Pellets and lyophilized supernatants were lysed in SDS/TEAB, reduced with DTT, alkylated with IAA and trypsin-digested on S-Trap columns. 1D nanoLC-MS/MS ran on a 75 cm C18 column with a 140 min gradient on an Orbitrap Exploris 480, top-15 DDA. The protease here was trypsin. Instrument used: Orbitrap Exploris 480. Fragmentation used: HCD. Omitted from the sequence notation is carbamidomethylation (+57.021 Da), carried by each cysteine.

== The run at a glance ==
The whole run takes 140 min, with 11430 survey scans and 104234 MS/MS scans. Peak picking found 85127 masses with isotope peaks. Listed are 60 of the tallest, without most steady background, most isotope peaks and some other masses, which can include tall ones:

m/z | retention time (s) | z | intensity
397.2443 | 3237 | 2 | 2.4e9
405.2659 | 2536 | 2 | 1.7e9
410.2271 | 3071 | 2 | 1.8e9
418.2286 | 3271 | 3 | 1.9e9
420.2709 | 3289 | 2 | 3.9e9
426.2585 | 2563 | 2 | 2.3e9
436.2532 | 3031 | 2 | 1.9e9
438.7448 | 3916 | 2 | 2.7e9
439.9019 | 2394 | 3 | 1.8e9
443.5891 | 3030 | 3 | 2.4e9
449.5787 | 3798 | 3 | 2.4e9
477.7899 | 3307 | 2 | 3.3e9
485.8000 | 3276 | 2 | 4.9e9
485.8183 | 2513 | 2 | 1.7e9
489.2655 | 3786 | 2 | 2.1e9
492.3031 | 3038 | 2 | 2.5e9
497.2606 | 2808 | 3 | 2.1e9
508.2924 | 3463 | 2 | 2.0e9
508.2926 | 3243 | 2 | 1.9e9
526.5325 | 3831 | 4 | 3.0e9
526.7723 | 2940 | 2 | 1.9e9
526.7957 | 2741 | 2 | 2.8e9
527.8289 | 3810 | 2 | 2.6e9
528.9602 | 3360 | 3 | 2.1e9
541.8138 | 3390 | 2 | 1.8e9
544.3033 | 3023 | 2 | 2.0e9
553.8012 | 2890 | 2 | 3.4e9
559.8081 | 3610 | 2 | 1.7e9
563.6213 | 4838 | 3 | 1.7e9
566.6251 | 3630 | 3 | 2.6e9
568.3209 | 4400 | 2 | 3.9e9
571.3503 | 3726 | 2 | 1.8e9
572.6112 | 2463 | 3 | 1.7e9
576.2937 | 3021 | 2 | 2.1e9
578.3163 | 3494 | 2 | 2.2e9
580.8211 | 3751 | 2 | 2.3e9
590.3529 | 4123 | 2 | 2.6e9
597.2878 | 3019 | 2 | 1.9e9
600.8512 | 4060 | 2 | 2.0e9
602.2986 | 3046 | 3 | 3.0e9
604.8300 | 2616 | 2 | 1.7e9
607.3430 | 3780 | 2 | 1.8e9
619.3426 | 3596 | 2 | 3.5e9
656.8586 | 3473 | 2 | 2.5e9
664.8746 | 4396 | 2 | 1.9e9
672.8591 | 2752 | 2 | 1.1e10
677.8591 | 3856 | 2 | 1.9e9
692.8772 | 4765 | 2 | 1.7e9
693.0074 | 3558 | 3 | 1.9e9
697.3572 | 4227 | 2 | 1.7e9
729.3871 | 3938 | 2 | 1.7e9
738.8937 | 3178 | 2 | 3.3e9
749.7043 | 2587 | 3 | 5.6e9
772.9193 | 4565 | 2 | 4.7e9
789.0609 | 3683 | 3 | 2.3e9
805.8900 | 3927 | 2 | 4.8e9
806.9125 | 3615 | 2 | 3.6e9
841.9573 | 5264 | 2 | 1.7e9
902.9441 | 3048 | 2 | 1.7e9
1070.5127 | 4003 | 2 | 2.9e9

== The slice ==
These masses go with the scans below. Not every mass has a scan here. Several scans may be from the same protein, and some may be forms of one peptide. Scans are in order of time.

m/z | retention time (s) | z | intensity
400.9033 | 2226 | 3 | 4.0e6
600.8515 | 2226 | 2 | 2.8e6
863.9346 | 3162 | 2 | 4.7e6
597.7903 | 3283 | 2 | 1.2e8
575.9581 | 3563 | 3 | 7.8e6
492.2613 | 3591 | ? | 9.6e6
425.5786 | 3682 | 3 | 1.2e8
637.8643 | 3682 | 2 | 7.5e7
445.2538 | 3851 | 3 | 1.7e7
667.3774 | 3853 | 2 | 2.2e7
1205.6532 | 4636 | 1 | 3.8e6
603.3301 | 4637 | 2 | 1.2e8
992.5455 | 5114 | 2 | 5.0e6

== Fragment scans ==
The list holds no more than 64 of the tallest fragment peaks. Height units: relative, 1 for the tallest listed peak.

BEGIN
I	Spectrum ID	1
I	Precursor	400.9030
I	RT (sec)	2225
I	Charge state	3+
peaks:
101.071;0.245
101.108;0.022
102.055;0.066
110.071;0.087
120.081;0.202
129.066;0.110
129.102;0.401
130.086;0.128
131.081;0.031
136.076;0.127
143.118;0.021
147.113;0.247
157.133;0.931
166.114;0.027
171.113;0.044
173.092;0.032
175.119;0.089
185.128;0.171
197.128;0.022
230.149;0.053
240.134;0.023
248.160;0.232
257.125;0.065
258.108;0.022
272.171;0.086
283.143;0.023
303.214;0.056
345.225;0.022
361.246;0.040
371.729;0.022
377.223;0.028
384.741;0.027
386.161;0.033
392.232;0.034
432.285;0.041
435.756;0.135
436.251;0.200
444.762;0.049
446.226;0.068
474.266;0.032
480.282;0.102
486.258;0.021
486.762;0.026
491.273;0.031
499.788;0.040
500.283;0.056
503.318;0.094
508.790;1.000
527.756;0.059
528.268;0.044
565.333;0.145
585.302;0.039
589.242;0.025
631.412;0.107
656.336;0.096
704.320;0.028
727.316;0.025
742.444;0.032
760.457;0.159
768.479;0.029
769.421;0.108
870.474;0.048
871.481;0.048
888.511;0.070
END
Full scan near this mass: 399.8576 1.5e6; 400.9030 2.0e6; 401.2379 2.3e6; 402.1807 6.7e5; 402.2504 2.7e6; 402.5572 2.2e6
Proposed peptide: ALGAQEKAAITK 99%
Protein: Protein FixA (DWX27_14175, A0A415AL61, Bacteroides intestinalis)
Assignments:
101.07 → Q immonium
101.11 → K immonium
102.06 → E immonium
129.07 → int GA
129.10 → y1-H2O
130.09 → y1-NH3
143.12 → int LG-CO
147.11 → y1
157.13 → a2
171.11 → int LG
185.13 → b2
230.15 → y2-H2O
248.16 → y2
257.13 → int GAQ
258.11 → int QE
361.25 → y3
371.73 → y7-H2O++
377.22 → y11+++
432.29 → y4
435.76 → y8-H2O++
436.25 → y8-NH3++
444.76 → y8++
480.28 → y9++
499.79 → y10-H2O++
500.28 → y10-NH3++
503.32 → y5
508.79 → y10++
565.33 → y11++
631.41 → y6
742.44 → y7-H2O
760.46 → y7
769.42 → b8
871.48 → y8-NH3
888.51 → y8

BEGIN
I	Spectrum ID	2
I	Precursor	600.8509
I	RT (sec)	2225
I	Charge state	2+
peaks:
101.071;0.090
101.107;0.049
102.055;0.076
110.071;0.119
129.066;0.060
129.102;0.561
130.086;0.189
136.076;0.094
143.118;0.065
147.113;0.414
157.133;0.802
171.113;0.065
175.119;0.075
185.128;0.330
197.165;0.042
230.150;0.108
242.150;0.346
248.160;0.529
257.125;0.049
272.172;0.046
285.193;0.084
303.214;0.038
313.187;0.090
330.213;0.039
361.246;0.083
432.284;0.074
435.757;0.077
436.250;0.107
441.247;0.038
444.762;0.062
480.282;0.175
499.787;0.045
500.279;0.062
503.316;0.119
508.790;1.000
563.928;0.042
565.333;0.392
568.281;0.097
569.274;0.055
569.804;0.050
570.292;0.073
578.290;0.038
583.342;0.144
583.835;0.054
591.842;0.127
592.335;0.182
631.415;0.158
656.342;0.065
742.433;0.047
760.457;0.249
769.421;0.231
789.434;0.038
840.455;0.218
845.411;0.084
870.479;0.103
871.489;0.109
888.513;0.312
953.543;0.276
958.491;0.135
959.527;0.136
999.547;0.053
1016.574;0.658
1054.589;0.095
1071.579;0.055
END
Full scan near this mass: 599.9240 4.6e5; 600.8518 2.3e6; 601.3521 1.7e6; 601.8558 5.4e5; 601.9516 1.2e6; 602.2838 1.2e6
The same neutral mass as scan 1, at another charge and at about the same time. The peaks in common include that scan's y5, y6, y7, y8, y8++, y9++, y10++ and y11++.
Proposed peptide: ALGAQEKAAITK 99%
Protein: Protein FixA (DWX27_14175, A0A415AL61, Bacteroides intestinalis)
Assignments:
101.07 → Q immonium
101.11 → K immonium
102.06 → E immonium
129.07 → int GA
129.10 → y1-H2O
130.09 → y1-NH3
143.12 → int LG-CO
147.11 → y1
157.13 → a2
171.11 → int LG
185.13 → b2
230.15 → y2-H2O
242.15 → b3
248.16 → y2
257.13 → int GAQ
285.19 → a4
313.19 → b4
361.25 → y3
432.28 → y4
435.76 → y8-H2O++
436.25 → y8-NH3++
441.25 → b5
444.76 → y8++
480.28 → y9++
499.79 → y10-H2O++
500.28 → y10-NH3++
503.32 → y5
508.79 → y10++
565.33 → y11++
570.29 → b6
591.84 → prec-H2O++
592.34 → prec-NH3++
631.42 → y6
760.46 → y7
769.42 → b8
840.46 → b9
871.49 → y8-NH3
888.51 → y8
953.54 → b10
999.55 → y10-NH3
1016.57 → y10
1054.59 → b11

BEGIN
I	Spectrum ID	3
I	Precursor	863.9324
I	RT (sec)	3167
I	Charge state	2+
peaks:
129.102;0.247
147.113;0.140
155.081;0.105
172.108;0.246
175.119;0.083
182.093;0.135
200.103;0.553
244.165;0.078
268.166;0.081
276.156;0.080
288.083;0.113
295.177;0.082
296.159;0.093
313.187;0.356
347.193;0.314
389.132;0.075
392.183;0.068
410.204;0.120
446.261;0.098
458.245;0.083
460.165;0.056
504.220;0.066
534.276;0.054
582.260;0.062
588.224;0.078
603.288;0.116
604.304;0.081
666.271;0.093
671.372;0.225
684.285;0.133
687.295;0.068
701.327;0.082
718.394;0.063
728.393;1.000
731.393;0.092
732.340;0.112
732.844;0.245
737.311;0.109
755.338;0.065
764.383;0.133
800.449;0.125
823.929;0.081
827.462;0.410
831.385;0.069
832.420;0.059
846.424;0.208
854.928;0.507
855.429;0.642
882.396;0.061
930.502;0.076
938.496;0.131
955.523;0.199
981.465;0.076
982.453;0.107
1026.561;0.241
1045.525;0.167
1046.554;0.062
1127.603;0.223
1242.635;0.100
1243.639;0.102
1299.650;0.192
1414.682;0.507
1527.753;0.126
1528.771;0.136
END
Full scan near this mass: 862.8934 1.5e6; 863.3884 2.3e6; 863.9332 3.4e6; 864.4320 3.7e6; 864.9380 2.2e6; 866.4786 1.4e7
Proposed peptide: QAIDGDTAQVGPQVAEK 99%
Protein: Protein FixA (DWX27_14175, A0A415AL61, Bacteroides intestinalis)
Assignments:
129.10 → y1-H2O
147.11 → y1
155.08 → int GP
172.11 → a2
182.09 → b2-H2O
200.10 → b2
276.16 → y2
288.08 → int DGD
295.18 → b3-H2O
296.16 → b3-NH3
313.19 → b3
347.19 → y3
389.13 → int DGDT
410.20 → b4-H2O
446.26 → y4
671.37 → y6
684.29 → b7-NH3
728.39 → y7
764.38 → y15++
827.46 → y8
854.93 → prec-H2O++
855.43 → prec-NH3++
882.40 → b9-H2O
938.50 → y9-NH3
955.52 → y9
981.47 → b10-H2O
982.45 → b10-NH3
1026.56 → y10
1127.60 → y11
1242.64 → y12
1243.64 → y12 isotope
1299.65 → y13
1414.68 → y14
1527.75 → y15

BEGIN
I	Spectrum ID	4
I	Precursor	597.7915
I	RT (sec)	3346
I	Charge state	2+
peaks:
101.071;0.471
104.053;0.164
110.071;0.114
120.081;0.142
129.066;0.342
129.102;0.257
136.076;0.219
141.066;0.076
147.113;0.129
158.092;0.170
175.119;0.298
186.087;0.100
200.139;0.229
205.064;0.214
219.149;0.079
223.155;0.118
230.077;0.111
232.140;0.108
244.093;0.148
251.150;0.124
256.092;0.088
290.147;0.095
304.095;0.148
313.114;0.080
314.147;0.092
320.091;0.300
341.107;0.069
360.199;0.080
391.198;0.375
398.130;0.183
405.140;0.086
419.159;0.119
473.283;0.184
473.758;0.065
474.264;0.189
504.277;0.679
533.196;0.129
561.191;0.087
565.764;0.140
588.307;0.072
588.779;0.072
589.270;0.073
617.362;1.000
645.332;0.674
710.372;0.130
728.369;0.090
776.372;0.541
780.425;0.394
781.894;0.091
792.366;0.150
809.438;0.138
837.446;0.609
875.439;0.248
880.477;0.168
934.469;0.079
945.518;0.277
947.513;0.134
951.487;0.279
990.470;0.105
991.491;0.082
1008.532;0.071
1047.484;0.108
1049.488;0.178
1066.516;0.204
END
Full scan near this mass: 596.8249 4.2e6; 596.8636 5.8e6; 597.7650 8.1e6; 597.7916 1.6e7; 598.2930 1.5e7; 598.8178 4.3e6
Proposed peptide: GADNGYLLTDR 99%
Protein: Protein FixA (DWX27_14175, A0A415AL61, Bacteroides intestinalis)
Assignments:
101.07 → a2
129.07 → b2
136.08 → Y immonium
158.09 → y1-NH3
175.12 → y1
230.08 → int DN
244.09 → b3
290.15 → y2
341.11 → b4-NH3
391.20 → y3
398.13 → b5-NH3
504.28 → y4
561.19 → b6-NH3
617.36 → y5
780.43 → y6
837.45 → y7
934.47 → y8-NH3
951.49 → y8
1049.49 → y9-NH3
1066.52 → y9
Probable co-eluting peptide: M[Oxidation]GDVMGDLQGR, 2+, precursor 597.76. Ions: b2 205.06, y2 232.14, b3 320.09, y3 360.20, b4 419.16, y4 473.28, y5 588.31, y6 645.33, y7 776.37, y8 875.44, y9 990.47, y10 1047.48

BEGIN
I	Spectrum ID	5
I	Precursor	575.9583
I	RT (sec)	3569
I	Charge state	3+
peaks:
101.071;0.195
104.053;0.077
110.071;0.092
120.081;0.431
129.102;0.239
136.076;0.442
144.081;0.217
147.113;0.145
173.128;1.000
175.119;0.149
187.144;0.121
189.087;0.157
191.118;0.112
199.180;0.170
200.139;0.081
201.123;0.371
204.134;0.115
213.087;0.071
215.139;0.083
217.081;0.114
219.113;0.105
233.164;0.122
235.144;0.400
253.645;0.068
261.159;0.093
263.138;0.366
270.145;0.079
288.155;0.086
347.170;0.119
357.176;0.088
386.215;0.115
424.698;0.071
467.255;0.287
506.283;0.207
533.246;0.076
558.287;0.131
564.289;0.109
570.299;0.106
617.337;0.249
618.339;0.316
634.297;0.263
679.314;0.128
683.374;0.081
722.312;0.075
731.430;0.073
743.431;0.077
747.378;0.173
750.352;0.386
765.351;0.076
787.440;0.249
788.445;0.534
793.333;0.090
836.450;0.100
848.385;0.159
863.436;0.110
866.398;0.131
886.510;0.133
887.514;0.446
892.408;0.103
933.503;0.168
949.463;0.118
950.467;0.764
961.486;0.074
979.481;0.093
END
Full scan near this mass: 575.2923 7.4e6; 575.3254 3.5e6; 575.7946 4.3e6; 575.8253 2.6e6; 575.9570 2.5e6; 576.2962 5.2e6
Proposed peptide: DAHPGSTVTILTM[Oxidation]GPGR 90%
Protein: Protein FixA (DWX27_14175, A0A415AL61, Bacteroides intestinalis)
Assignments:
104.05 → M immonium
110.07 → H immonium
175.12 → y1
386.22 → y4
424.70 → b9-H2O++
533.25 → y5
570.30 → y6-CH4SO
634.30 → y6
747.38 → y7
765.35 → b8
848.39 → b9-H2O
866.40 → b9
979.48 → b10
Probable co-eluting peptide: TVSIADFQNR, 2+, precursor 575.80. Ions: b2 201.12, b3 288.16, y4 564.29, y5 679.31, y6 750.35, y7 863.44, y8 950.47

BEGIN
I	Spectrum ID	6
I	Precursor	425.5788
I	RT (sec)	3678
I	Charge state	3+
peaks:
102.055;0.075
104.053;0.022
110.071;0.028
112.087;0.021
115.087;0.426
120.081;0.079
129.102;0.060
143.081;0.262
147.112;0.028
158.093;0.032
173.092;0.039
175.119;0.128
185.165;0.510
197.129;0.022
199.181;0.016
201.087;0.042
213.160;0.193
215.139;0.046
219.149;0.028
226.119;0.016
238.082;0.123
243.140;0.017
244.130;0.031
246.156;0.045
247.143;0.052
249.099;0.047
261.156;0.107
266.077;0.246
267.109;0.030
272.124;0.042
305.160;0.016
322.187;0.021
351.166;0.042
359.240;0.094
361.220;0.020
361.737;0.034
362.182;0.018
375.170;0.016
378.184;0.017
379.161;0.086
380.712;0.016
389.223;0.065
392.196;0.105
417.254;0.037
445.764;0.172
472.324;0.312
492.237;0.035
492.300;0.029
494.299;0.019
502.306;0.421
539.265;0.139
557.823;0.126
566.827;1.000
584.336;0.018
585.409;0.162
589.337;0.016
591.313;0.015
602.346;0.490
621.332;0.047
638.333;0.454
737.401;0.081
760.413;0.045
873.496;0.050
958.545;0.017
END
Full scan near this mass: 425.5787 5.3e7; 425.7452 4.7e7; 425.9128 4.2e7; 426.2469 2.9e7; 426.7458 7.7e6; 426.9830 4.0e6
Proposed peptide: AAEIIREGLFR 99%
Protein: Protein FixA (DWX27_14175, A0A415AL61, Bacteroides intestinalis)
Assignments:
102.06 → E immonium
112.09 → R-NH3 immonium
115.09 → a2
120.08 → F immonium
143.08 → b2
158.09 → y1-NH3
173.09 → int AE-CO
175.12 → y1
201.09 → int AE
244.13 → a3
272.12 → b3
305.16 → y2-NH3
322.19 → y2
380.71 → y6-NH3++
389.22 → y6++
445.76 → y7++
502.31 → y8++
557.82 → y9-H2O++
566.83 → y9++
602.35 → y10++
621.33 → y5
760.41 → y6-NH3
873.50 → y7-NH3
Probable co-eluting peptide: LVVFMNK, 2+, precursor 425.75. Ions: y1 147.11, b2 213.16, y2 261.16, y3 392.20, y4 539.27, y5 638.33, y6 737.40

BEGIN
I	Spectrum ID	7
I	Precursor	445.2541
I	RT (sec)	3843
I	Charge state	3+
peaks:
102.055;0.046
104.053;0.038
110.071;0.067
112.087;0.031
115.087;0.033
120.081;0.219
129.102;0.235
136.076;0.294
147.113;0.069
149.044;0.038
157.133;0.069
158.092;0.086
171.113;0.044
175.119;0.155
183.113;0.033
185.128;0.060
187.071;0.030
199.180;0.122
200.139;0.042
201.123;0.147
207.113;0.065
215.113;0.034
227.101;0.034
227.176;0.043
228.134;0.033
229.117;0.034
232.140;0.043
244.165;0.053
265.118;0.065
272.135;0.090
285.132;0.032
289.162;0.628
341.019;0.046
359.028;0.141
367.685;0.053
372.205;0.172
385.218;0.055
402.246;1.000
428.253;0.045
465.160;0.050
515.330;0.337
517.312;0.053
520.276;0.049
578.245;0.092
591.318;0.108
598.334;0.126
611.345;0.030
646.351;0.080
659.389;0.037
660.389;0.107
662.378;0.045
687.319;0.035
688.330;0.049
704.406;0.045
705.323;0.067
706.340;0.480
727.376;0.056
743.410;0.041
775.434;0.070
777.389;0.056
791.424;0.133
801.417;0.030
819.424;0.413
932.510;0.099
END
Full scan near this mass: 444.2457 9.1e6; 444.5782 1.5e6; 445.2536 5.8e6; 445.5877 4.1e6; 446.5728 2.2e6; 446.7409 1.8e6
Proposed peptide: KIGEYDIIIGGR 99%
Protein: Protein FixA (DWX27_14175, A0A415AL61, Bacteroides intestinalis)
Assignments:
102.06 → E immonium
112.09 → R-NH3 immonium
136.08 → Y immonium
158.09 → y1-NH3
171.11 → int IG
175.12 → y1
187.07 → int GE
199.18 → int II-CO
201.12 → int DI-CO
215.11 → y2-NH3
227.18 → int II
228.13 → int IGG
229.12 → int DI
232.14 → y2
272.14 → y3-NH3
289.16 → y3
385.22 → y4-NH3
402.25 → y4
428.25 → b4
465.16 → int GEYD
515.33 → y5
591.32 → b5
688.33 → b6-H2O
706.34 → b6
791.42 → a7
801.42 → b7-H2O
819.42 → b7
932.51 → b8

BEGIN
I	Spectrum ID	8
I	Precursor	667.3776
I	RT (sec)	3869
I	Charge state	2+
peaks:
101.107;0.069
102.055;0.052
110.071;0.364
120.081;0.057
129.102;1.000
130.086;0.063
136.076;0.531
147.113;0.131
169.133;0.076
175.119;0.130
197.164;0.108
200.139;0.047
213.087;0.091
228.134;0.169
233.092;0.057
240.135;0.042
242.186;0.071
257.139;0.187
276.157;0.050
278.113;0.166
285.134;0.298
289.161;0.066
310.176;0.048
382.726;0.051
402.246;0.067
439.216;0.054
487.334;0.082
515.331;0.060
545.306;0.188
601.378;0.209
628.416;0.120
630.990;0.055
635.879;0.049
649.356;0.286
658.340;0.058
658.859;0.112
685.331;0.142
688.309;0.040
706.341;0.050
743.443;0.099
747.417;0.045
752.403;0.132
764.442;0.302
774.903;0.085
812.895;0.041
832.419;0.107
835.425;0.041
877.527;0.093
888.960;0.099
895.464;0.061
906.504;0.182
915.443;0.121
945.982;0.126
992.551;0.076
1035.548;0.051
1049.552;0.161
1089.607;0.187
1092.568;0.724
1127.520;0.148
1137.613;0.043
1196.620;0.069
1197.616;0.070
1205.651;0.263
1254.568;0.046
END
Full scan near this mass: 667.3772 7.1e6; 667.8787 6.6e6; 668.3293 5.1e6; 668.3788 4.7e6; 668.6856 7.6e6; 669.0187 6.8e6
Same neutral mass as scan 7, at another charge and at about the same time. Shared peaks include that scan's b6, y1, y3, y4 and y5.
Proposed peptide: KIGEYDIIIGGR 99%
Protein: Protein FixA (DWX27_14175, A0A415AL61, Bacteroides intestinalis)
Assignments:
101.11 → a1
102.06 → E immonium
136.08 → Y immonium
175.12 → y1
228.13 → int IGG
242.19 → b2
289.16 → y3
402.25 → y4
515.33 → y5
628.42 → y6
658.86 → prec-NH3++
706.34 → b6
743.44 → y7
906.50 → y8
1035.55 → y9
1092.57 → y10
1205.65 → y11
Probable co-eluting peptide: HFTIADPLYEK, 2+, precursor 667.35. Ions: y1 147.11, y2 276.16, b2 285.13, y3 439.22, y5 649.36, b6 685.33, y7 835.43, b8 895.46, y9 1049.55, y10 1196.62

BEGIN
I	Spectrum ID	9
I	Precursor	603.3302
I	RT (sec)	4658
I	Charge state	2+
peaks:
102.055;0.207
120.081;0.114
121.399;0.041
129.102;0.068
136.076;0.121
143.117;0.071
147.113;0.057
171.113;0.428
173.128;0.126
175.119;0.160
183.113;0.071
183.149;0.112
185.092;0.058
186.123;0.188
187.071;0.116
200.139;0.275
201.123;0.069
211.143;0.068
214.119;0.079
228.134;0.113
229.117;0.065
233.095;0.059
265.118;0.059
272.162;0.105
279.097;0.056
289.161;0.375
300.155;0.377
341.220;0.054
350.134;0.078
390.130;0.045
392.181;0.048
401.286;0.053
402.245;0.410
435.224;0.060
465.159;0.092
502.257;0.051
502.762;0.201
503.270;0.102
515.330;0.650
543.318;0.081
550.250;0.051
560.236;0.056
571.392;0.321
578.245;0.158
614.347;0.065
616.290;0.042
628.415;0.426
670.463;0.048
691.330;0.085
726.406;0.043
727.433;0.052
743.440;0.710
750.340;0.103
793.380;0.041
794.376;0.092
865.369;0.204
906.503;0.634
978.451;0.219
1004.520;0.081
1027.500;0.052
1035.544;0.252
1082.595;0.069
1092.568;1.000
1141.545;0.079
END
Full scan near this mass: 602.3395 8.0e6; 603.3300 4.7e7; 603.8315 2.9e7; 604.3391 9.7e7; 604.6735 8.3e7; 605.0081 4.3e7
Compared with scan 7, the neutral mass is about 128.09 Da lighter. The peaks in common include that scan's y1, y3, y4 and y5. Shifted by that mass: that scan's b4 to 300.16 (b3 here), b6 to 578.25 (b5 here), b7 to 691.33 (b6 here).
Proposed peptide: IGEYDIIIGGR 99%
Protein: Protein FixA (DWX27_14175, A0A415AL61, Bacteroides intestinalis)
Assignments:
102.06 → E immonium
136.08 → Y immonium
143.12 → a2
171.11 → b2
175.12 → y1
187.07 → int GE
201.12 → int DI-CO
228.13 → int IGG
229.12 → int DI
272.16 → a3
279.10 → int YD
289.16 → y3
300.16 → b3
341.22 → int IIGG
350.13 → int GEY
392.18 → int YDI
402.25 → y4
465.16 → int GEYD
515.33 → y5
550.25 → a5
560.24 → b5-H2O
578.25 → b5
628.42 → y6
691.33 → b6
743.44 → y7
906.50 → y8
1035.54 → y9
1092.57 → y10

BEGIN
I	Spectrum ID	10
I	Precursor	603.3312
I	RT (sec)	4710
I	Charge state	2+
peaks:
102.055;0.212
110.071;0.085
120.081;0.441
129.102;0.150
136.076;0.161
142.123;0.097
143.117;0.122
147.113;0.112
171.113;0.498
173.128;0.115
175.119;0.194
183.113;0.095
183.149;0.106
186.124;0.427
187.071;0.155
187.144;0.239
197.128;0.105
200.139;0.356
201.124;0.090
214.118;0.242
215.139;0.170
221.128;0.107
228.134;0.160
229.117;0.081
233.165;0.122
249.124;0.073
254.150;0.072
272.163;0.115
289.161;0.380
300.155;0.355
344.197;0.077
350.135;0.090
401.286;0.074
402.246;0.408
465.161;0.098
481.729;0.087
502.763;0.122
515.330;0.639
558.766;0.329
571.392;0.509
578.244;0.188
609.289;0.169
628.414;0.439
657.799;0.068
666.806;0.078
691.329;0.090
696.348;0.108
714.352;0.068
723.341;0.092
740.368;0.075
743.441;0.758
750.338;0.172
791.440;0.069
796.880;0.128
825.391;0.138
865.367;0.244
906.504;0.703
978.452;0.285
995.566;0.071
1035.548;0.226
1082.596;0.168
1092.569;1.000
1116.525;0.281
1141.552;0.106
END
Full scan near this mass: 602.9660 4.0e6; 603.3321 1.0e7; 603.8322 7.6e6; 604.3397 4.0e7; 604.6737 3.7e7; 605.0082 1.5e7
The same precursor as scan 9. Recurring here: that scan's y3, y4, y5, y6, y7, y8, y9 and y10.
Proposed peptide: IGEYDIIIGGR 99%
Protein: Protein FixA (DWX27_14175, A0A415AL61, Bacteroides intestinalis)
Assignments:
102.06 → E immonium
136.08 → Y immonium
143.12 → a2
171.11 → b2
175.12 → y1
187.07 → int GE
201.12 → int DI-CO
228.13 → int IGG
229.12 → int DI
272.16 → a3
289.16 → y3
300.16 → b3
350.14 → int GEY
402.25 → y4
465.16 → int GEYD
515.33 → y5
578.24 → b5
628.41 → y6
691.33 → b6
743.44 → y7
906.50 → y8
1035.55 → y9
1092.57 → y10

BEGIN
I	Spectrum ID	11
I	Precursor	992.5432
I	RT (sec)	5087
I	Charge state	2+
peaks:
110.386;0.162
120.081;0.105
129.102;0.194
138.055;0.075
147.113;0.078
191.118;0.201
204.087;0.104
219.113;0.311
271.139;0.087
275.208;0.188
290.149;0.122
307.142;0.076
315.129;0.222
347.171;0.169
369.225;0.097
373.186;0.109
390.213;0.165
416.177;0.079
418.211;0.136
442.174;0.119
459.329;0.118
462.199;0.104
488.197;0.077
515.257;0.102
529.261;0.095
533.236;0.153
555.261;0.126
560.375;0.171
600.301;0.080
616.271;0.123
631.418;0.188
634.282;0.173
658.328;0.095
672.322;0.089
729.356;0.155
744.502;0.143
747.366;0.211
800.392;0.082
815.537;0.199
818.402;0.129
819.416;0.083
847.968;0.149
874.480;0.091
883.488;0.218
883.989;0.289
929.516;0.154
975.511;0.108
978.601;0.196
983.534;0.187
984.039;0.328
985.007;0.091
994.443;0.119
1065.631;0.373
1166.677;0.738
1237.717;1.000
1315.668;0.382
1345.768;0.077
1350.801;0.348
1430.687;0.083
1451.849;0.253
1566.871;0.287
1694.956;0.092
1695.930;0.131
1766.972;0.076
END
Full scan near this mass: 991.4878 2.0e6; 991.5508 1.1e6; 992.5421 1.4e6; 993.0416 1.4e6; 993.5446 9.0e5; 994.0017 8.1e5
Proposed peptide: AFAGADTLATSYALATAIKK 99%
Protein: Protein FixA (DWX27_14175, A0A415AL61, Bacteroides intestinalis)
Assignments:
120.08 → F immonium
129.10 → y1-H2O
147.11 → y1
191.12 → a2
219.11 → b2
275.21 → y2
290.15 → b3
315.13 → int AGAD
347.17 → b4
390.21 → a5
418.21 → b5
459.33 → y4
533.24 → b6
560.38 → y5
616.27 → b7-H2O
631.42 → y6
634.28 → b7
729.36 → b8-H2O
744.50 → y7
747.37 → b8
800.39 → b9-H2O
815.54 → y8
818.40 → b9
847.97 → y17++
874.48 → y18-H2O++
883.49 → y18++
883.99 → y18++ isotope
978.60 → y9
983.53 → prec-H2O++
984.04 → prec-H2O++ isotope
1065.63 → y10
1166.68 → y11
1237.72 → y12
1350.80 → y13
1451.85 → y14
1566.87 → y15

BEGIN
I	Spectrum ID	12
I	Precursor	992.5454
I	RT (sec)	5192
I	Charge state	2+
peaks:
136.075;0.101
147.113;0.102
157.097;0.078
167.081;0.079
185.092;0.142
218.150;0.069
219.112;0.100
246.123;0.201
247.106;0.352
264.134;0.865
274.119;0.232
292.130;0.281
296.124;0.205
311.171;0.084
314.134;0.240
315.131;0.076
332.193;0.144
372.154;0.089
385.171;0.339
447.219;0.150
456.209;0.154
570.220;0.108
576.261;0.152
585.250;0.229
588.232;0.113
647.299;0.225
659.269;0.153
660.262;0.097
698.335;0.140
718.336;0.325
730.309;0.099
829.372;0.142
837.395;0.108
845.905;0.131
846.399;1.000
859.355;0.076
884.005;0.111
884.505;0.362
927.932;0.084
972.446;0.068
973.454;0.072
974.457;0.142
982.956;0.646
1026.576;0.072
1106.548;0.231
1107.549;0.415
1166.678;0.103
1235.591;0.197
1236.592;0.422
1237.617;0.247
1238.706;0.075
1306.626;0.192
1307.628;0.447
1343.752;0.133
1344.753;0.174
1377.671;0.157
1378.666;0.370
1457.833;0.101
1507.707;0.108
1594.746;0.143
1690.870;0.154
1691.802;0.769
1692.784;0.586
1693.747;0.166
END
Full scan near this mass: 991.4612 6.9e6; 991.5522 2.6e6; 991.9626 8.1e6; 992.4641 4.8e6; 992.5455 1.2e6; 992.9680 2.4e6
Same precursor as scan 11, but 2 min later. Shared peaks include scan 11's b2, y1 and y11.
Proposed peptide: AFAGADTLATSYALATAIKK 60%
Protein: Protein FixA (DWX27_14175, A0A415AL61, Bacteroides intestinalis), if the peptide is right
Assignments:
136.08 → Y immonium
147.11 → y1
219.11 → b2
1166.68 → y11
Probable co-eluting peptide: QYPSEAAELFQAAEDNAK, 2+, precursor 991.46. Ions: y2 218.15, b2 292.13, y3 332.19, y4 447.22, y5 576.26, y6 647.30, y7 718.34, y8 846.40, y10 1106.55, y11 1235.59, y12 1306.63, y13 1377.67

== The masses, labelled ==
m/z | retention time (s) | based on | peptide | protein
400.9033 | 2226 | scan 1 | ALGAQEKAAITK | Protein FixA (A0A415AL61)
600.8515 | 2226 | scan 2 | ALGAQEKAAITK | Protein FixA (A0A415AL61)
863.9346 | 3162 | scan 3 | QAIDGDTAQVGPQVAEK | Protein FixA (A0A415AL61)
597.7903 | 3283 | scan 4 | GADNGYLLTDR | Protein FixA (A0A415AL61)
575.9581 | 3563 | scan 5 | DAHPGSTVTILTM[Oxidation]GPGR | Protein FixA (A0A415AL61)
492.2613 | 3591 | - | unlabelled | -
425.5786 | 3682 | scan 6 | AAEIIREGLFR | Protein FixA (A0A415AL61)
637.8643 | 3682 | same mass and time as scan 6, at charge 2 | AAEIIREGLFR | Protein FixA (A0A415AL61)
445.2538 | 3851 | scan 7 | KIGEYDIIIGGR | Protein FixA (A0A415AL61)
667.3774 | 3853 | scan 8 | KIGEYDIIIGGR | Protein FixA (A0A415AL61)
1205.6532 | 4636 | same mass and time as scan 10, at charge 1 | IGEYDIIIGGR | Protein FixA (A0A415AL61)
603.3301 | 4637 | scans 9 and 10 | IGEYDIIIGGR | Protein FixA (A0A415AL61)
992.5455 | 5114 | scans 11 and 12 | AFAGADTLATSYALATAIKK | Protein FixA (A0A415AL61)

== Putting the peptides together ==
- Scans 1, 2, 3, 4, 5, 6, 7, 8, 9, 10 and 11: 8 peptides of Protein FixA (DWX27_14175, A0A415AL61, Bacteroides intestinalis). These scans cover residues 54-140 and 206-217 of its 297 residues. Scan 12 may belong here too.